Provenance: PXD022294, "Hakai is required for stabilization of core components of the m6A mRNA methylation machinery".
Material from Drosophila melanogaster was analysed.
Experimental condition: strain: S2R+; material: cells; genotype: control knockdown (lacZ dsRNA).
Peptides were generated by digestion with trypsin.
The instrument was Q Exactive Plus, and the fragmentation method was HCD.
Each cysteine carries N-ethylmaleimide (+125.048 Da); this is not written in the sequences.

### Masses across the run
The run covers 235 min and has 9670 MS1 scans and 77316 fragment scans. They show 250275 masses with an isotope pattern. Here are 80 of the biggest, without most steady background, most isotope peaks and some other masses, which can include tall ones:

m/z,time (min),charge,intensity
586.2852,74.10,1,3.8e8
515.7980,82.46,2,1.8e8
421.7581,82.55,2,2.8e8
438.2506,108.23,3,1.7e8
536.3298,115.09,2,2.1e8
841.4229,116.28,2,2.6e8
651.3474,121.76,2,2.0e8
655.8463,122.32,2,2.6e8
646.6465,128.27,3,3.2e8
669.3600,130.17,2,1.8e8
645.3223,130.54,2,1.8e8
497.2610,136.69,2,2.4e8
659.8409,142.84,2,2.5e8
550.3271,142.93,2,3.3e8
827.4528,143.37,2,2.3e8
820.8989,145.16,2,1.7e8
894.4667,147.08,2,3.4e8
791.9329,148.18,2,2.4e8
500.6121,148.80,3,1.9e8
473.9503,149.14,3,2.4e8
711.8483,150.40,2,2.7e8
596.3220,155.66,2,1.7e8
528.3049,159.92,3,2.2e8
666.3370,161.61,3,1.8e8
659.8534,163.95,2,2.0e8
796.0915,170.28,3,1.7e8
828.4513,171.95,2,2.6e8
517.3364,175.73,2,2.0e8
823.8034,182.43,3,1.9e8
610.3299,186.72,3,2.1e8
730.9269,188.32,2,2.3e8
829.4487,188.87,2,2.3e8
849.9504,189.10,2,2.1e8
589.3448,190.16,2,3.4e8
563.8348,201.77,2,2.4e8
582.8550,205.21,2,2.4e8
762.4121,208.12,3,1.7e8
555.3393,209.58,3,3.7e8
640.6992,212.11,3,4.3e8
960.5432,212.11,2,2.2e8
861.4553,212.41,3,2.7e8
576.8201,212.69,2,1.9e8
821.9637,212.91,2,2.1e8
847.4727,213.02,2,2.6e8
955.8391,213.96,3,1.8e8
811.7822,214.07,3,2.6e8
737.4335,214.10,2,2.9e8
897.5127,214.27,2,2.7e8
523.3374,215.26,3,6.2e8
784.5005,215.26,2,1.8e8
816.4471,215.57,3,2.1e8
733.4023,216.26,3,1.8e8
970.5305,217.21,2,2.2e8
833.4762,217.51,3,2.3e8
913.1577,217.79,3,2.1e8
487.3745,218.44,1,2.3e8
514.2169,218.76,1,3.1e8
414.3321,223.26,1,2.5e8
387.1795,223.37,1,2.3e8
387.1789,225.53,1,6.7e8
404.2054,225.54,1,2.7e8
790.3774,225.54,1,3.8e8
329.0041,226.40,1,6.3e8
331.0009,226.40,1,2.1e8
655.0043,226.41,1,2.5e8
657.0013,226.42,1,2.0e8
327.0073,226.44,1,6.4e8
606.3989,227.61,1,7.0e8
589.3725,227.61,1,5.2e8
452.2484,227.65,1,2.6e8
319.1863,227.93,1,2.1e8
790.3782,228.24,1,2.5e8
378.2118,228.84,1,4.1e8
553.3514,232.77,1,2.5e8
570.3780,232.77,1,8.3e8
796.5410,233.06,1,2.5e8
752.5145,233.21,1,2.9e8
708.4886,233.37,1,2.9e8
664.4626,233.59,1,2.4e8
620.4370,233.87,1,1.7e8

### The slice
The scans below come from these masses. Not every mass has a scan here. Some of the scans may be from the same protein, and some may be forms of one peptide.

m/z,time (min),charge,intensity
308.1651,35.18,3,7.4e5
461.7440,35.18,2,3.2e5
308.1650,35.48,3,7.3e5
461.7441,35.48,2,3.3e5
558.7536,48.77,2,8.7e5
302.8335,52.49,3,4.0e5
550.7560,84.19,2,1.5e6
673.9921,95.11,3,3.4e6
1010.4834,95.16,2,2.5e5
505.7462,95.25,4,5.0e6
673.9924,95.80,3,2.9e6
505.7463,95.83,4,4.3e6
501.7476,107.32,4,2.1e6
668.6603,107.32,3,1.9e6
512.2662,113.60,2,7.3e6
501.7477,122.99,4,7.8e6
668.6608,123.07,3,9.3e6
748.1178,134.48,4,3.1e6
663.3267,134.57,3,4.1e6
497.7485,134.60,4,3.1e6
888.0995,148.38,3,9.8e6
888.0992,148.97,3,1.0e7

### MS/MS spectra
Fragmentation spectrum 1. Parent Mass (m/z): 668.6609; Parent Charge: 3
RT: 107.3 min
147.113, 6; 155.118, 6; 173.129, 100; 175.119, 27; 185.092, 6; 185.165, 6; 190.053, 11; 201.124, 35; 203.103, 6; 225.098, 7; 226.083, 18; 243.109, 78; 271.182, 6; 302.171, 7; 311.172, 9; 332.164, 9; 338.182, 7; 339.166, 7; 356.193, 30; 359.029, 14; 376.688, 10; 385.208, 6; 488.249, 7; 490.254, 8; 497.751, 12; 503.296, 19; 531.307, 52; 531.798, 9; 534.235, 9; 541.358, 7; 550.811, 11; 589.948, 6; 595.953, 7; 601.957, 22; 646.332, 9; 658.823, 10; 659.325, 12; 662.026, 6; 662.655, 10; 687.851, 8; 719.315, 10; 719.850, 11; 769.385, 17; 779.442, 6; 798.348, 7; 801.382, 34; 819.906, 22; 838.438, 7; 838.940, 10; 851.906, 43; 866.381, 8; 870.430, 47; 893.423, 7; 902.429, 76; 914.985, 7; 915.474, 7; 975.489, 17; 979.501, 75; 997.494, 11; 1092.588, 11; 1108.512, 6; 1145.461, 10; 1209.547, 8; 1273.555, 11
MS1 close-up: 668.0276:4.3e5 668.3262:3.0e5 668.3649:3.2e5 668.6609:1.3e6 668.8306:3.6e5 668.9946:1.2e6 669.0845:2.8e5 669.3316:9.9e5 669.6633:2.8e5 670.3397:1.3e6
Marked peaks: 173.129 a2, 175.119 y1, 201.124 b2, 302.171 b3, 385.208 b4-H2O, 488.249 FDKP internal, 531.307 y4, 531.798 y8^2, 601.957 y14^3, 646.332 y5, 662.655 parent-H2O^3, 687.851 y11-CH4SO^2, 719.850 y11^2, 801.382 b13^2, 819.906 y13-CH4SO^2, 851.906 y13^2, 870.430 y14-CH4SO^2, 893.423 y14-H2O^2, 902.429 y14^2
Peptide candidates:
1. SLTTYM[+15.9949]NDRIFDKPMR | 99%

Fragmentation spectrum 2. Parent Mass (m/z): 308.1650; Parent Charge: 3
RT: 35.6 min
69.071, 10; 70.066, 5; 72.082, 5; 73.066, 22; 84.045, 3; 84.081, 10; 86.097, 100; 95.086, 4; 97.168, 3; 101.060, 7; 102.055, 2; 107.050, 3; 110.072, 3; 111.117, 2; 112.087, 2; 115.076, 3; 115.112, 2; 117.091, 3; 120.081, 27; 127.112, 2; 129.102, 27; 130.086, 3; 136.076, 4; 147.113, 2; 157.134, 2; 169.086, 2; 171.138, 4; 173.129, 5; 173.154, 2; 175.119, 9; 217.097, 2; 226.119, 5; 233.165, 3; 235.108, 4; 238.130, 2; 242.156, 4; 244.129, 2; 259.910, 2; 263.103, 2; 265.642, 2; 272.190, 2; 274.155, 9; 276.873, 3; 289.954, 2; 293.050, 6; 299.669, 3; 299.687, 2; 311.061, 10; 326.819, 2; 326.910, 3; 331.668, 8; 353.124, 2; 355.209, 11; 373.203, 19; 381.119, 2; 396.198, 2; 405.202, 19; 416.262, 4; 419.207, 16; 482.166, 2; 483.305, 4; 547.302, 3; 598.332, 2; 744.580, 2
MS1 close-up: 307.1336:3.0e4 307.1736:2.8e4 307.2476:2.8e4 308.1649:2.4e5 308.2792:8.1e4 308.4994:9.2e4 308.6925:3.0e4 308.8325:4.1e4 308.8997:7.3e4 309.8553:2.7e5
Marked peaks: 70.066 Imm-P, 84.081 Imm-K-NH3, 86.097 Imm-L/I, 112.087 Imm-R-NH3, 120.081 Imm-F, 175.119 y1, 233.165 a2, 235.108 FD-CO internal, 242.156 y4-CH4SO^2, 244.129 b4-NH3^2, 263.103 FD internal, 265.642 y4-NH3^2, 274.155 y4^2, 299.669 y5-CH4SO^2, 331.668 y5^2, 355.209 y3-CH4SO, 373.203 y6-CH4SO^2, 396.198 y6-H2O^2, 405.202 y6^2, 419.207 y3, 483.305 y4-CH4SO, 547.302 y4, 598.332 y5-CH4SO
Peptide candidates:
1. IFDKPM[+15.9949]R | 99%

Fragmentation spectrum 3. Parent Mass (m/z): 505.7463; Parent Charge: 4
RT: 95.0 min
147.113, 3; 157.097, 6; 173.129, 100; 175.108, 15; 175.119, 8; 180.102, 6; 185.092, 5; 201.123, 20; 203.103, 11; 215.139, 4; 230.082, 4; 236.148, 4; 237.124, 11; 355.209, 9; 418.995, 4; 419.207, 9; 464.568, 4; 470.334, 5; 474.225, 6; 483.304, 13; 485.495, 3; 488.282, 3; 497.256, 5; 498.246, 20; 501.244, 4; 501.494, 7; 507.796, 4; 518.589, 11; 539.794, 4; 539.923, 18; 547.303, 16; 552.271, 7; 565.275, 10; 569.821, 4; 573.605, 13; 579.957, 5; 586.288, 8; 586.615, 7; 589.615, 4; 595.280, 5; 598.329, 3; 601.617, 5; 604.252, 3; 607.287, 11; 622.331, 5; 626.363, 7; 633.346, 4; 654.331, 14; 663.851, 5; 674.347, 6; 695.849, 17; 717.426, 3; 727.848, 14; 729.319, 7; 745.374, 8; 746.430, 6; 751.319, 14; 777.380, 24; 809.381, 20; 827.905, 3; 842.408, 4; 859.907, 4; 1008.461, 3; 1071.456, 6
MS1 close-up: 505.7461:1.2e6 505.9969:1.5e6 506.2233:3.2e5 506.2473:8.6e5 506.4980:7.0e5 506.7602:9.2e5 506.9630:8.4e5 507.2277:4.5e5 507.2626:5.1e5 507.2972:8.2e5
Against scan 1, the neutral mass is about 16.00 Da heavier. The peaks in common include that scan's b2 and y1. Moved by the same mass, divided by the ion's charge: scan 1's y4 to 547.303, y8^2 to 539.794, y11^2 to 727.848, y13^2 to 859.907, y14^3 to 607.287.
Marked peaks: 173.129 a2, 175.108 TT-CO internal, 175.119 y1, 185.092 TT-H2O internal, 201.123 b2, 203.103 TT internal, 215.139 LT internal, 355.209 y3-CH4SO, 419.207 y3, 483.304 y4-CH4SO, 501.244 parent-H2O^4, 501.494 parent-NH3^4, 507.796 y8-CH4SO^2, 539.794 y8^2, 539.923 y12^3, 547.303 y4, 573.605 y13^3, 598.329 y5-CH4SO, 607.287 y14^3, 622.331 y10-CH4SO^2, 654.331 y10^2, 695.849 y11-CH4SO^2, 727.848 y11^2, 777.380 y12-CH4SO^2, 809.381 y12^2, 827.905 y13-CH4SO^2, 859.907 y13^2
Peptide candidates:
1. SLTTYM[+15.9949]NDRIFDKPM[+15.9949]R | 99%

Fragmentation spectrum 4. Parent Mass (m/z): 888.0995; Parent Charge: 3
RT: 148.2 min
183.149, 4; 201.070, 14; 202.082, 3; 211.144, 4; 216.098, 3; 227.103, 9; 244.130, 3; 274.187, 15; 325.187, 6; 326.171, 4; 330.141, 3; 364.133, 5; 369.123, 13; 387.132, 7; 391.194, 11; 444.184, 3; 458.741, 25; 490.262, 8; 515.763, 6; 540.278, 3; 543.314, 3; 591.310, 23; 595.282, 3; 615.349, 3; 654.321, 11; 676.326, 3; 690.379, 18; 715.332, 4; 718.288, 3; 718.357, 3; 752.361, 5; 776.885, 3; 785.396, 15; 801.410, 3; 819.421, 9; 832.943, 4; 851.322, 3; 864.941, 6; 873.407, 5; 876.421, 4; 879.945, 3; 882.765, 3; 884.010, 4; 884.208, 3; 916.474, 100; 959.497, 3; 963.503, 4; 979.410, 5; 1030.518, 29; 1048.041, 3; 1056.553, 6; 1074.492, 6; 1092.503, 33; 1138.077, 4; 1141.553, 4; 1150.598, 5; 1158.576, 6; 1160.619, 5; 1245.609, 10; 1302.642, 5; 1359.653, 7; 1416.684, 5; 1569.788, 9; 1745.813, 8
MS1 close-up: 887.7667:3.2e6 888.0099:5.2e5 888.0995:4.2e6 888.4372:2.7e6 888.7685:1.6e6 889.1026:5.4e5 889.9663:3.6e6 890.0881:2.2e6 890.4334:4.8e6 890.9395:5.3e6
Marked peaks: 183.149 LP-CO internal, 202.082 NS internal, 211.144 LP internal, 216.098 SQ internal, 227.103 PE internal, 244.130 DK internal, 325.187 PLN internal, 326.171 PEV internal, 330.141 NSQ internal, 369.123 b3-H2O, 387.132 b3, 391.194 y3, 444.184 NSQN internal, 458.741 y8^2, 490.262 y4, 515.763 y9^2, 540.278 PLNSQ internal, 591.310 y5, 595.282 b10^2, 654.321 PLNSQN internal, 690.379 y6, 718.288 b6-H2O, 752.361 b13^2, 776.885 y14-NH3^2, 785.396 y14^2, 801.410 y7-H2O, 819.421 y7, 851.322 b7, 873.407 b15^2, 916.474 y8, 963.503 y17^2, 1030.518 y9, 1048.041 y19-NH3^2, 1056.553 y19^2, 1074.492 b9-H2O, 1092.503 b9, 1138.077 y20^2, 1141.553 y10-NH3, 1158.576 y10, 1245.609 y11, 1302.642 b11, 1359.653 y12, 1416.684 b12, 1569.788 y14, 1745.813 b15
Peptide candidates:
1. ASCYSVDKLPLNSQNPEVTVTDR via the M+1 peak | 99%

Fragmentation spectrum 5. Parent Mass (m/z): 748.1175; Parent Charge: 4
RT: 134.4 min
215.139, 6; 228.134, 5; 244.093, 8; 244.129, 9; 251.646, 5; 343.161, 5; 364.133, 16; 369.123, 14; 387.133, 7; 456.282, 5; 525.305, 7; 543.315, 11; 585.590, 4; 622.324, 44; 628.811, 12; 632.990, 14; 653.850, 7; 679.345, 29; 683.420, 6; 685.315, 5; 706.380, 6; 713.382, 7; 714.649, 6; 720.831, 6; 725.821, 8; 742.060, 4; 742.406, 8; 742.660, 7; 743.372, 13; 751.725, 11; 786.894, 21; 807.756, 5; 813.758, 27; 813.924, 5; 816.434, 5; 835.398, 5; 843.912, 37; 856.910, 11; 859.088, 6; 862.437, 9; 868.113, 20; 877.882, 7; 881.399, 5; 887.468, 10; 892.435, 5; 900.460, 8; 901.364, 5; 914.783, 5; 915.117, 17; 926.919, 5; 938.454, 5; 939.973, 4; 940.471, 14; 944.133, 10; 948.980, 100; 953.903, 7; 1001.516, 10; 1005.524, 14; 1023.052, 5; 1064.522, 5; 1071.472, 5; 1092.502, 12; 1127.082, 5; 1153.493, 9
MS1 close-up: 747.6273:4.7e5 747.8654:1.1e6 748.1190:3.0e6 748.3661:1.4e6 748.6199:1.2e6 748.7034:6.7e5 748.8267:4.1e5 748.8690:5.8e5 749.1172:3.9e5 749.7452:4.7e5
Marked peaks: 228.134 LN internal, 244.129 DK internal, 251.646 y4^2, 369.123 b3-H2O, 387.133 b3, 456.282 VDKL internal, 622.324 y11^2, 632.990 y17^3, 679.345 y12^2, 713.382 y19^3, 743.372 y13^2, 751.725 y20^3, 786.894 y14^2, 813.758 y22^3, 835.398 y15-NH3^2, 843.912 y15^2, 868.113 y23^3, 900.460 y16^2, 939.973 y17-H2O^2, 940.471 y17-NH3^2, 944.133 y24^3, 948.980 y17^2, 1005.524 y18^2, 1092.502 b9, 1127.082 y20^2
Peptide candidates:
1. ASCYSVDKLPLNSQNPEVTVTDRNGR via the M+1 peak | 99%

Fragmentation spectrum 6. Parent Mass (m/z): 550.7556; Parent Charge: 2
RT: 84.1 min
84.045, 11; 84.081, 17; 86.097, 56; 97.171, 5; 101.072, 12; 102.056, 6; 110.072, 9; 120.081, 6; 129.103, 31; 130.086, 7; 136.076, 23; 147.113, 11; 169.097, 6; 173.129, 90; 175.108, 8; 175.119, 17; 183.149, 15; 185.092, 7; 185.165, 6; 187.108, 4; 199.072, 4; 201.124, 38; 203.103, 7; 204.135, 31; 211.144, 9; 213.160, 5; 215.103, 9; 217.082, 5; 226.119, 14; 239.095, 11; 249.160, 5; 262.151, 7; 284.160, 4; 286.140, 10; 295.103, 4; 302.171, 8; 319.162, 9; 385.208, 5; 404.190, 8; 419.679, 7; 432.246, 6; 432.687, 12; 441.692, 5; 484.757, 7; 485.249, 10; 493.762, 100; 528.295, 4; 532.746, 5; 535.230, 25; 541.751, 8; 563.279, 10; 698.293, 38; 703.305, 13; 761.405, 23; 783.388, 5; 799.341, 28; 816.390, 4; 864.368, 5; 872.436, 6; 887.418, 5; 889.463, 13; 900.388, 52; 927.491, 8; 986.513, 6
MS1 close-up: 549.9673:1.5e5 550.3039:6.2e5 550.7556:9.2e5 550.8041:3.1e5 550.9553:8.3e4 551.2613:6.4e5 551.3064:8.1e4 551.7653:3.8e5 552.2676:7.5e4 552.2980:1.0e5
Relative to scan 1, this peptide measures about 903.46 Da lighter. Recurring here: scan 1's b2, b3 and y1.
Marked peaks: 86.097 Imm-L/I, 136.076 Imm-Y, 173.129 a2, 175.108 TT-CO internal, 175.119 y1, 185.092 TT-H2O internal, 201.124 b2, 203.103 TT internal, 284.160 b3-H2O, 302.171 b3, 385.208 b4-H2O, 404.190 y3, 441.692 y7-H2O^2, 535.230 y4, 541.751 parent-H2O^2, 698.293 y5, 799.341 y6, 900.388 y7
Peptide candidates:
1. SLTTYMNDR | 99%
Probable co-eluting peptide: LPQSEIIDGK (2+), giving 147.113 y1, 204.135 y2, 211.144 b2, 319.162 y3, 432.246 y4, 761.405 y7, 889.463 y8, 986.513 y9

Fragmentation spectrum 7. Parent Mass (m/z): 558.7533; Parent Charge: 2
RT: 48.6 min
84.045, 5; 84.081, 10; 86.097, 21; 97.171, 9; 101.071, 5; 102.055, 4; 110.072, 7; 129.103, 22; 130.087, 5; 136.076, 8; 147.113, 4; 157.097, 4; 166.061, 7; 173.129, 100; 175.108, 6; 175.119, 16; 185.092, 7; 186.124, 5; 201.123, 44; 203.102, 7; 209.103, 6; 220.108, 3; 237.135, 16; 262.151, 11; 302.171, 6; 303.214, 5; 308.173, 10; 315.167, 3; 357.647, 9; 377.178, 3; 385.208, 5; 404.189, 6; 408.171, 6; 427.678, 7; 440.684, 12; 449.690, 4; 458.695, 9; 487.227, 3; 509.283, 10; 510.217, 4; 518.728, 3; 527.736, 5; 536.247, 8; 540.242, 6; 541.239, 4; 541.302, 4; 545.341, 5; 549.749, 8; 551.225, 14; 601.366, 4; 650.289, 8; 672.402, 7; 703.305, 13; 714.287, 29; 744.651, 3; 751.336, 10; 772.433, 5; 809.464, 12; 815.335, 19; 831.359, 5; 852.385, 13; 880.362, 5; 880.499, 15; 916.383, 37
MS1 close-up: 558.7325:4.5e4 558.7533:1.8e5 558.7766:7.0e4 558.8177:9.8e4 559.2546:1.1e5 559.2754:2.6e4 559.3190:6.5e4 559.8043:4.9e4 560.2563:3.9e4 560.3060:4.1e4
Compared with scan 6, this peptide measures about 16.00 Da heavier. Shared peaks include that scan's b2, b3, y1 and y3. Moved by the same mass: that scan's y4 to 551.225, y5 to 714.287, y6 to 815.335, y7 to 916.383.
Marked peaks: 86.097 Imm-L/I, 136.076 Imm-Y, 173.129 a2, 175.108 TT-CO internal, 175.119 y1, 185.092 TT-H2O internal, 201.123 b2, 203.102 TT internal, 302.171 b3, 357.647 y5^2, 385.208 b4-H2O, 404.189 y3, 408.171 y6^2, 449.690 y7-H2O^2, 458.695 y7^2, 487.227 y4-CH4SO, 549.749 parent-H2O^2, 551.225 y4, 650.289 y5-CH4SO, 714.287 y5, 751.336 y6-CH4SO, 815.335 y6, 852.385 y7-CH4SO, 916.383 y7
Peptide candidates:
1. SLTTYM[+15.9949]NDR | 99%

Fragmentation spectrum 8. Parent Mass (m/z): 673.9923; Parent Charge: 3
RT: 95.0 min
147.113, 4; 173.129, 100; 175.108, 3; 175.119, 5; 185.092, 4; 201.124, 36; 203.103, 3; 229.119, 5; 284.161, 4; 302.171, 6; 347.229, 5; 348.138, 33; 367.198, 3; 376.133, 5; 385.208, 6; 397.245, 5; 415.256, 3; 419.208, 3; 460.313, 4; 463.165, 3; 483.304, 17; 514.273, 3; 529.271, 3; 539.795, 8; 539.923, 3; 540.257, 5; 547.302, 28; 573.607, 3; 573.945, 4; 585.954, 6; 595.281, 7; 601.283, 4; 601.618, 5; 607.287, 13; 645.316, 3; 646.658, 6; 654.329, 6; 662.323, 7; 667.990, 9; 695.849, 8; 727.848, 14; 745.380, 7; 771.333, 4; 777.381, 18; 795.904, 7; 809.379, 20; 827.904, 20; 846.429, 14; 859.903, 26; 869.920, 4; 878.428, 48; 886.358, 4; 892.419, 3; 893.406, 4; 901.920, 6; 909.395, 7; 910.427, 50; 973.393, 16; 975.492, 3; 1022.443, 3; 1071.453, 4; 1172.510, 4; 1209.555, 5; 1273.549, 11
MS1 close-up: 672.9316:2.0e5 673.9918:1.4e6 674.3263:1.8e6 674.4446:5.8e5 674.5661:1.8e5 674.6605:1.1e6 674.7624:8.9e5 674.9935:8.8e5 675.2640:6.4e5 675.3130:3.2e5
Same neutral mass as scan 3, at another charge and at about the same time. The peaks in common include scan 3's y4, y8^2, y10^2, y11^2, y12^2, y13^2, y13^3 and y14^3.
Marked peaks: 173.129 a2, 175.108 TT-CO internal, 175.119 y1, 185.092 TT-H2O internal, 201.124 b2, 203.103 TT internal, 284.161 b3-H2O, 302.171 b3, 385.208 b4-H2O, 419.208 y3, 483.304 y4-CH4SO, 539.795 y8^2, 547.302 y4, 573.607 y13^3, 573.945 y13^3 13C, 607.287 y14^3, 654.329 y10^2, 662.323 y5, 667.990 parent-H2O^3, 695.849 y11-CH4SO^2, 727.848 y11^2, 777.381 y12-CH4SO^2, 809.379 y12^2, 827.904 y13-CH4SO^2, 859.903 y13^2, 878.428 y14-CH4SO^2, 901.920 y14-NH3^2, 910.427 y14^2
Peptide candidates:
1. SLTTYM[+15.9949]NDRIFDKPM[+15.9949]R | 99%
Probable co-eluting peptide: CFSDGM[+15.9949]YDAAK (2+), giving 147.113 y1, 376.133 b2, 463.165 b3, 771.333 y7, 886.358 y8, 973.393 y9

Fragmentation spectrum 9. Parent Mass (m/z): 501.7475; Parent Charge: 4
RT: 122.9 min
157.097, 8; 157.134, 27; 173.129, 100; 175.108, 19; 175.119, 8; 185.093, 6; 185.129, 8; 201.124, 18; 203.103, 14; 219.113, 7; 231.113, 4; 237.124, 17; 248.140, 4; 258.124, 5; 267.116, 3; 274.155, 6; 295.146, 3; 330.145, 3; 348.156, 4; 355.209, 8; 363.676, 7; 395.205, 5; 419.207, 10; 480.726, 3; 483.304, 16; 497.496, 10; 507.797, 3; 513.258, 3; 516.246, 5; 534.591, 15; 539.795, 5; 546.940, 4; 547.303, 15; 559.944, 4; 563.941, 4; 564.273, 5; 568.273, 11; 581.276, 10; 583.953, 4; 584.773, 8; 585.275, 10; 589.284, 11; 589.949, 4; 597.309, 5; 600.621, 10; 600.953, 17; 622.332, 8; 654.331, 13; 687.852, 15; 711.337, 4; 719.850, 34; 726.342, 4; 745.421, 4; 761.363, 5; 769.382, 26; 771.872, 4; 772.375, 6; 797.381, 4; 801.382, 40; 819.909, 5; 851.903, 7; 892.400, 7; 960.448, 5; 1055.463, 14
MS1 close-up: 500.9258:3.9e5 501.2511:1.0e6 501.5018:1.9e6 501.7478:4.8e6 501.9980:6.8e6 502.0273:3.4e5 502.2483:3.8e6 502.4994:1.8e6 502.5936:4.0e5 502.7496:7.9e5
The same neutral mass as scan 1, in a different charge state, but 16 min later. A modification may sit on another residue here, which would move the fragments between the two sites. The peaks in common include that scan's b2, y1, y11^2 and y13^2.
Marked peaks: 173.129 a2, 175.108 TT-CO internal, 175.119 y1, 185.093 TT-H2O internal, 201.124 b2, 203.103 TT internal, 274.155 y4^2, 355.209 y3-CH4SO, 419.207 y3, 483.304 y4-CH4SO, 497.496 parent-NH3^4, 507.797 y8-CH4SO^2, 534.591 y12^3, 539.795 y8^2, 547.303 y4, 568.273 y13^3, 589.284 b10-H2O^2, 597.309 y9^2, 622.332 y10-CH4SO^2, 654.331 y10^2, 687.852 y11-CH4SO^2, 711.337 y11-NH3^2, 719.850 y11^2, 769.382 y12-CH4SO^2, 801.382 y12^2, 819.909 y13-CH4SO^2, 851.903 y13^2
Peptide candidates:
1. SLTTYMNDRIFDKPM[+15.9949]R | 99%

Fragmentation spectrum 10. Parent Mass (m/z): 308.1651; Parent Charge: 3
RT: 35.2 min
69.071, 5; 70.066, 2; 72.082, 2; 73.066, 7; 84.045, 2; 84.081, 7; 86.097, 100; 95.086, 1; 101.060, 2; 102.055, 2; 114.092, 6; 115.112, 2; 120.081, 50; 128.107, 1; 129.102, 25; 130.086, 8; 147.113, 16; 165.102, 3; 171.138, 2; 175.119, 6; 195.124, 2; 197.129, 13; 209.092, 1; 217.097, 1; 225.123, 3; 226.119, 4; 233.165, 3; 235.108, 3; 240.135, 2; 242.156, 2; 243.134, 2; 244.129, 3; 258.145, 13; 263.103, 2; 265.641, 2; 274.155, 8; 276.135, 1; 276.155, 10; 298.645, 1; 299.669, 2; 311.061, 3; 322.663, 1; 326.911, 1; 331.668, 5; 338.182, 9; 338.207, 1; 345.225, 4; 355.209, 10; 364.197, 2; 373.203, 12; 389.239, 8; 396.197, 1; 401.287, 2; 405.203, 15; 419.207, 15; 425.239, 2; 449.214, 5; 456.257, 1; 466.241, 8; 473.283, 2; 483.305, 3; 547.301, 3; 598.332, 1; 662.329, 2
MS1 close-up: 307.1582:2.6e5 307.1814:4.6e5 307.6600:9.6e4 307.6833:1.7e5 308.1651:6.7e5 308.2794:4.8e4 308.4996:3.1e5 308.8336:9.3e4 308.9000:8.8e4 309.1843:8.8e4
The same precursor as scan 2 and at about the same time. Shared peaks include scan 2's y1, y3, y4, y4^2, y5^2 and y6^2.
Marked peaks: 70.066 Imm-P, 84.081 Imm-K-NH3, 86.097 Imm-L/I, 120.081 Imm-F, 175.119 y1, 233.165 a2, 235.108 FD-CO internal, 242.156 y4-CH4SO^2, 244.129 b4-NH3^2, 263.103 FD internal, 265.641 y4-NH3^2, 274.155 y4^2, 299.669 y5-CH4SO^2, 322.663 y5-H2O^2, 331.668 y5^2, 355.209 y3-CH4SO, 373.203 y6-CH4SO^2, 396.197 y6-H2O^2, 405.203 y6^2, 419.207 y3, 483.305 y4-CH4SO, 547.301 y4, 598.332 y5-CH4SO, 662.329 y5
Peptide candidates:
1. IFDKPM[+15.9949]R | 98%

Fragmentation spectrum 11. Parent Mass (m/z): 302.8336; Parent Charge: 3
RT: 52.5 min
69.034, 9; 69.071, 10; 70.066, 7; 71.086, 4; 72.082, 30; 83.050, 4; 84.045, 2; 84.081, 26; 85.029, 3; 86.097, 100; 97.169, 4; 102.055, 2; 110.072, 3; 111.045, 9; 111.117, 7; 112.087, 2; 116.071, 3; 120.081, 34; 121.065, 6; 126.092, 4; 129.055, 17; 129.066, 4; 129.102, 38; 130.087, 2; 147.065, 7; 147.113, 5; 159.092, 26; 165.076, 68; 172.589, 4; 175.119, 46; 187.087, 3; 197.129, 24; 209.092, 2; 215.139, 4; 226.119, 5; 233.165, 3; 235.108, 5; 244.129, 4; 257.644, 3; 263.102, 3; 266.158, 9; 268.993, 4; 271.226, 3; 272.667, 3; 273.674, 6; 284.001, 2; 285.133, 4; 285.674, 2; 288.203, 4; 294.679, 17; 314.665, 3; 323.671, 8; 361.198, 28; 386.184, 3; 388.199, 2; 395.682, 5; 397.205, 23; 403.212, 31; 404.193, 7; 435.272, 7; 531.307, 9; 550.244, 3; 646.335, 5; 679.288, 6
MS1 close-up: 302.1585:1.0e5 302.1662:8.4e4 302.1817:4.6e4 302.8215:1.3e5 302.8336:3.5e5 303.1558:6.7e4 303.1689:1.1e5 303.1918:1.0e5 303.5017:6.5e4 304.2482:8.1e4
Relative to scan 2, the neutral mass is about 15.99 Da lighter. Recurring here: that scan's y1. Shifted by that mass, divided by the ion's charge: that scan's y3 to 403.212, y4 to 531.307, y4^2 to 266.158, y5^2 to 323.671, y6^2 to 397.205.
Marked peaks: 70.066 Imm-P, 84.081 Imm-K-NH3, 86.097 Imm-L/I, 112.087 Imm-R-NH3, 120.081 Imm-F, 175.119 y1, 233.165 a2, 244.129 b4-NH3^2, 257.644 y4-NH3^2, 266.158 y4^2, 314.665 y5-H2O^2, 323.671 y5^2, 386.184 y3-NH3, 388.199 y6-H2O^2, 397.205 y6^2, 403.212 y3, 531.307 y4, 646.335 y5
Peptide candidates:
1. IFDKPMR | 99%

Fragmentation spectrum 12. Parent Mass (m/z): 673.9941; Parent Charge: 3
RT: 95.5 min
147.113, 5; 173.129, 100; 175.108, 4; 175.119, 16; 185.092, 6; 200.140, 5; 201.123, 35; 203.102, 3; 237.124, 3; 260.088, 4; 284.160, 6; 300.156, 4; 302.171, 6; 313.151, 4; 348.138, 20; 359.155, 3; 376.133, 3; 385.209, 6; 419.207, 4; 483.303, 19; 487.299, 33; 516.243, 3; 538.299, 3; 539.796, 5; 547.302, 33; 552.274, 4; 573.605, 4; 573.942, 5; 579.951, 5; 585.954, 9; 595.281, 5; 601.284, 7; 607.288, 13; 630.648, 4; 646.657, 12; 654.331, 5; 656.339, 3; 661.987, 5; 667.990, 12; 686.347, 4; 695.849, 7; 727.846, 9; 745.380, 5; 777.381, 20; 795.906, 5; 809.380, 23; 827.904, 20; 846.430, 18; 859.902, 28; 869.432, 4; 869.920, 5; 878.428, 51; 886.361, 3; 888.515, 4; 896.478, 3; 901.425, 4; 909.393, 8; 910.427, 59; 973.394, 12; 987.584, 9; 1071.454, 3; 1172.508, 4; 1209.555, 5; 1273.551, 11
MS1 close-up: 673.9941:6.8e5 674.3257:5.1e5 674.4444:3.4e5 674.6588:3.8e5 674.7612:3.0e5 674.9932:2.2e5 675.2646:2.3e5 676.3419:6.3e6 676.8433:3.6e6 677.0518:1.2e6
Same neutral mass as scan 3, at another charge. Recurring here: scan 3's y4, y8^2, y10^2, y11^2, y12^2, y13^2, y13^3 and y14^3.
Marked peaks: 173.129 a2, 175.108 TT-CO internal, 175.119 y1, 185.092 TT-H2O internal, 201.123 b2, 203.102 TT internal, 284.160 b3-H2O, 302.171 b3, 385.209 b4-H2O, 419.207 y3, 483.303 y4-CH4SO, 539.796 y8^2, 547.302 y4, 573.605 y13^3, 573.942 y13^3 13C, 607.288 y14^3, 654.331 y10^2, 667.990 parent-H2O^3, 695.849 y11-CH4SO^2, 727.846 y11^2, 777.381 y12-CH4SO^2, 809.380 y12^2, 827.904 y13-CH4SO^2, 859.902 y13^2, 878.428 y14-CH4SO^2, 901.425 y14-H2O^2, 910.427 y14^2
Peptide candidates:
1. SLTTYM[+15.9949]NDRIFDKPM[+15.9949]R | 99%

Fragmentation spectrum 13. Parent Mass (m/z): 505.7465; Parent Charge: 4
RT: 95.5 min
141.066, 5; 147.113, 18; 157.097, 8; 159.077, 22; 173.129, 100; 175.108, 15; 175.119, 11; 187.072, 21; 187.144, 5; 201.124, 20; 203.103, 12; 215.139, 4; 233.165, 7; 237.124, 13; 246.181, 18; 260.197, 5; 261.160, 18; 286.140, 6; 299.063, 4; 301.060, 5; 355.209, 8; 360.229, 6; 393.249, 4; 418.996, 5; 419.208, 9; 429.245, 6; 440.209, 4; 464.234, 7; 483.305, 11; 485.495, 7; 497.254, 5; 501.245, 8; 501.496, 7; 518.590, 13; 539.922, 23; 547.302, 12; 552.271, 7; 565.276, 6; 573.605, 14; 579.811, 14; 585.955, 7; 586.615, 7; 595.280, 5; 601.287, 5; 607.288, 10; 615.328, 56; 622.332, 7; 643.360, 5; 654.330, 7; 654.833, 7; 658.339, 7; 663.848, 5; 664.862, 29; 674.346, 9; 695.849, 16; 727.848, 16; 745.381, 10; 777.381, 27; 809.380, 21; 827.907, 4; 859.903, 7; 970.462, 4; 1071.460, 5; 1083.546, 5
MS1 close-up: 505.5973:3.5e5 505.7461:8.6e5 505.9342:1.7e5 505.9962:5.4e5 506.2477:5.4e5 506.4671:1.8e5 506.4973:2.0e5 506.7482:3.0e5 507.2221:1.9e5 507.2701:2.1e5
The same precursor as scan 3 and at about the same time. Shared peaks include scan 3's y4, y10^2, y11^2, y12^2, y12^3, y13^2, y13^3 and y14^3.
Marked peaks: 173.129 a2, 175.119 y1, 201.124 b2, 355.209 y3-CH4SO, 419.208 y3, 483.305 y4-CH4SO, 501.245 parent-H2O^4, 501.496 parent-H2O^4 13C, 539.922 y12^3, 547.302 y4, 573.605 y13^3, 607.288 y14^3, 622.332 y10-CH4SO^2, 654.330 y10^2, 654.833 y10^2 13C, 695.849 y11-CH4SO^2, 727.848 y11^2, 777.381 y12-CH4SO^2, 809.380 y12^2, 827.907 y13-CH4SO^2, 859.903 y13^2
Peptide candidates:
1. SLTTYM[+15.9949]NDRIFDKPM[+15.9949]R | 99%

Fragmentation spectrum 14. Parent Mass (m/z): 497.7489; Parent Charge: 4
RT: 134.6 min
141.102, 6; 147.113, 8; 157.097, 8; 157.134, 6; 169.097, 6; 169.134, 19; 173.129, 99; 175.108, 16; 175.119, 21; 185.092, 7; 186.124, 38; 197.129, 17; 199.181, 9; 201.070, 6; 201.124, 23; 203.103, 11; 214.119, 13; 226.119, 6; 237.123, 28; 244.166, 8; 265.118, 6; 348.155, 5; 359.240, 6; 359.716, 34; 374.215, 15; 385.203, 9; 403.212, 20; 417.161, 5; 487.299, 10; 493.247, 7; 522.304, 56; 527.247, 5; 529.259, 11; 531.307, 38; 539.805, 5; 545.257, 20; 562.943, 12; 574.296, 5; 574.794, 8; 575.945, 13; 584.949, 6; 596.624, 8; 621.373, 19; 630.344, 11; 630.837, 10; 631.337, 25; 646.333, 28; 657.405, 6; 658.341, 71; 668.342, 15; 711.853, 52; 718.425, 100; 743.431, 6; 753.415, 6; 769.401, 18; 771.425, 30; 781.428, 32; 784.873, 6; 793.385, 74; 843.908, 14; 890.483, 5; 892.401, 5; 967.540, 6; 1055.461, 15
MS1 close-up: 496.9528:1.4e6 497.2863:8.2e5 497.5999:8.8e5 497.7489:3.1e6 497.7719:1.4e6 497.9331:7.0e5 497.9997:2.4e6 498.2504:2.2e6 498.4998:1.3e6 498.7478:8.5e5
Relative to scan 1, the neutral mass is about 15.99 Da lighter. Recurring here: scan 1's b2, y1, y4 and y5. Shifted by that mass, divided by the ion's charge: scan 1's b13^2 to 793.385, y11^2 to 711.853, y13^2 to 843.908, y14^3 to 596.624.
Marked peaks: 173.129 a2, 175.119 y1, 201.124 b2, 385.203 y3-H2O, 493.247 parent-H2O^4, 529.259 b13^3, 531.307 y4, 562.943 y13^3, 596.624 y14^3, 646.333 y5, 711.853 y11^2, 784.873 b13-NH3^2, 793.385 b13^2, 843.908 y13^2
Peptide candidates:
1. SLTTYMNDRIFDKPMR | 99%
Probable co-eluting peptide: KTGEEILPVYLAR (3+), giving 359.240 y3, 522.304 y4, 545.257 b5, 621.373 y5, 658.341 b6, 718.425 y6, 771.425 b7, 967.540 b9

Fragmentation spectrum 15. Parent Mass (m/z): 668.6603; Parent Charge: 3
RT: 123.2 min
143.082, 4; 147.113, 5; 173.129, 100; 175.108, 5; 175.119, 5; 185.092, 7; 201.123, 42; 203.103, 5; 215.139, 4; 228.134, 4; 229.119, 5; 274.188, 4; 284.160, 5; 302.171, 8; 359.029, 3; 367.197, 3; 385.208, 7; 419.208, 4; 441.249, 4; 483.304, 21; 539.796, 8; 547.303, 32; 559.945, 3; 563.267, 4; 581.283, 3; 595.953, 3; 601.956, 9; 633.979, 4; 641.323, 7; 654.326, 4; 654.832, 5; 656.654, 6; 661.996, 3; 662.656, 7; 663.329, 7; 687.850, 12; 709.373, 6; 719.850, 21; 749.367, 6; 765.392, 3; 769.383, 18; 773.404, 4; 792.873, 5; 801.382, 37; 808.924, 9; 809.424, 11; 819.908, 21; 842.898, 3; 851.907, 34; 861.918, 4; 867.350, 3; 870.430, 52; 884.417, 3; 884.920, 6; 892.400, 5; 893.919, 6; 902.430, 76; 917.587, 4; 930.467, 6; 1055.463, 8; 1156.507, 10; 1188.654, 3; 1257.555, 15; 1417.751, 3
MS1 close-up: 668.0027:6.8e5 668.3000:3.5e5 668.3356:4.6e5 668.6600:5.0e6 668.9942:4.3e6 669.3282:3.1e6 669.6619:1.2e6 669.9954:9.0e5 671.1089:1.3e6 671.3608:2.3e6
The same precursor as scan 1, but 16 min later. A modification may sit on another residue here, which would move the fragments between the two sites. Recurring here: scan 1's b2, b3, y1, y11^2, y13^2, y14^2 and y14^3.
Marked peaks: 173.129 a2, 175.108 TT-CO internal, 175.119 y1, 185.092 TT-H2O internal, 201.123 b2, 203.103 TT internal, 215.139 LT internal, 284.160 b3-H2O, 302.171 b3, 385.208 b4-H2O, 419.208 y3, 483.304 y4-CH4SO, 539.796 y8^2, 547.303 y4, 601.956 y14^3, 654.326 y10^2, 654.832 y10^2 13C, 662.656 parent-H2O^3, 687.850 y11-CH4SO^2, 719.850 y11^2, 769.383 y12-CH4SO^2, 792.873 y12-NH3^2, 801.382 y12^2, 819.908 y13-CH4SO^2, 842.898 y13-H2O^2, 851.907 y13^2, 870.430 y14-CH4SO^2, 893.919 y14-NH3^2, 902.430 y14^2
Peptide candidates:
1. SLTTYMNDRIFDKPM[+15.9949]R | 99%

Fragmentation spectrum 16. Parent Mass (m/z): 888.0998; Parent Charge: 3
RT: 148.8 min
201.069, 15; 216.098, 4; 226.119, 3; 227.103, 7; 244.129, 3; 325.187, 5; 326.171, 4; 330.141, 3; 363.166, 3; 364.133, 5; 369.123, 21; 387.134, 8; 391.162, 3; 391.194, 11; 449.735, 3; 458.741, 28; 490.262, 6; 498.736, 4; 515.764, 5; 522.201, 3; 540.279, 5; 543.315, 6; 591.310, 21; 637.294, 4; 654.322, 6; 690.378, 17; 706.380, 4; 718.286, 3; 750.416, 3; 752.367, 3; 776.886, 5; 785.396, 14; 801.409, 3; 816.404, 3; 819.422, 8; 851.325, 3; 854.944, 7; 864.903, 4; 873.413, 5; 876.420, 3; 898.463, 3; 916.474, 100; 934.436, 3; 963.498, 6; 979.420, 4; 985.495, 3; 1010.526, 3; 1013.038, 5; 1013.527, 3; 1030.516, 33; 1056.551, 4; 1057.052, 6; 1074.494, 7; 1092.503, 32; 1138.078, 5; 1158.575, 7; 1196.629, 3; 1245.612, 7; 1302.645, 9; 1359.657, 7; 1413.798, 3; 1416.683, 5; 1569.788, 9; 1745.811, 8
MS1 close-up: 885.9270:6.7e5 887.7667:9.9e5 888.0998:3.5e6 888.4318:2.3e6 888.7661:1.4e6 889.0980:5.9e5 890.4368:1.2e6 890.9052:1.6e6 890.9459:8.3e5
Marked peaks: 216.098 SQ internal, 227.103 PE internal, 244.129 DK internal, 325.187 PLN internal, 326.171 PEV internal, 330.141 NSQ internal, 369.123 b3-H2O, 387.134 b3, 391.194 y3, 449.735 y8-H2O^2, 458.741 y8^2, 490.262 y4, 515.764 y9^2, 540.279 PLNSQ internal, 591.310 y5, 654.322 PLNSQN internal, 690.378 y6, 718.286 b6-H2O, 752.367 b13^2, 776.886 y14-NH3^2, 785.396 y14^2, 801.409 y7-H2O, 819.422 y7, 851.325 b7, 864.903 b15-NH3^2, 873.413 b15^2, 898.463 y8-H2O, 916.474 y8, 963.498 y17^2, 979.420 b8, 1013.038 y18^2, 1030.516 y9, 1056.551 y19^2, 1057.052 y19^2 13C, 1074.494 b9-H2O, 1092.503 b9, 1138.078 y20^2, 1158.575 y10, 1245.612 y11, 1302.645 b11, 1359.657 y12, 1416.683 b12, 1569.788 y14, 1745.811 b15
Peptide candidates:
1. ASCYSVDKLPLNSQNPEVTVTDR via the M+1 peak | 99%

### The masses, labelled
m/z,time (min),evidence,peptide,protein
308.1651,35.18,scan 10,IFDKPM[+15.9949]R,AGO2
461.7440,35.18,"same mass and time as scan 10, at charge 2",IFDKPM[+15.9949]R,AGO2
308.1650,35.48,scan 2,IFDKPM[+15.9949]R,AGO2
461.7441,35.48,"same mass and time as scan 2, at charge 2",IFDKPM[+15.9949]R,AGO2
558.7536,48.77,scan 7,SLTTYM[+15.9949]NDR,AGO2
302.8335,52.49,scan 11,IFDKPMR,AGO2
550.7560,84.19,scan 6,SLTTYMNDR,AGO2
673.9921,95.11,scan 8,SLTTYM[+15.9949]NDRIFDKPM[+15.9949]R,AGO2
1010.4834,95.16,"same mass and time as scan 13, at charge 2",SLTTYM[+15.9949]NDRIFDKPM[+15.9949]R,AGO2
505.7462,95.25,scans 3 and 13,SLTTYM[+15.9949]NDRIFDKPM[+15.9949]R,AGO2
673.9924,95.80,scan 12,SLTTYM[+15.9949]NDRIFDKPM[+15.9949]R,AGO2
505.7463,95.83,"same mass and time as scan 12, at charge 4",SLTTYM[+15.9949]NDRIFDKPM[+15.9949]R,AGO2
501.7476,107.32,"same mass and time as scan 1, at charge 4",SLTTYM[+15.9949]NDRIFDKPMR,AGO2
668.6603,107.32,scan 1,SLTTYM[+15.9949]NDRIFDKPMR,AGO2
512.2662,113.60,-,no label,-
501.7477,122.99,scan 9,SLTTYMNDRIFDKPM[+15.9949]R,AGO2
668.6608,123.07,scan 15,SLTTYMNDRIFDKPM[+15.9949]R,AGO2
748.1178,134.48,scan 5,ASCYSVDKLPLNSQNPEVTVTDRNGR via the M+1 peak,AGO2
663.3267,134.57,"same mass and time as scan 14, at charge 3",SLTTYMNDRIFDKPMR,AGO2
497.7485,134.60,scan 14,SLTTYMNDRIFDKPMR,AGO2
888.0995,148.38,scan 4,ASCYSVDKLPLNSQNPEVTVTDR via the M+1 peak,AGO2
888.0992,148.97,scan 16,ASCYSVDKLPLNSQNPEVTVTDR via the M+1 peak,AGO2

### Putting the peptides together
- Scans 1, 2, 3, 4, 5, 6, 7, 8, 9, 10, 11, 12, 13, 14, 15 and 16: 5 peptides of Protein argonaute-2 (AGO2, Q9VUQ5). These scans cover residues 471-496 and 516-531 of its 1214 residues.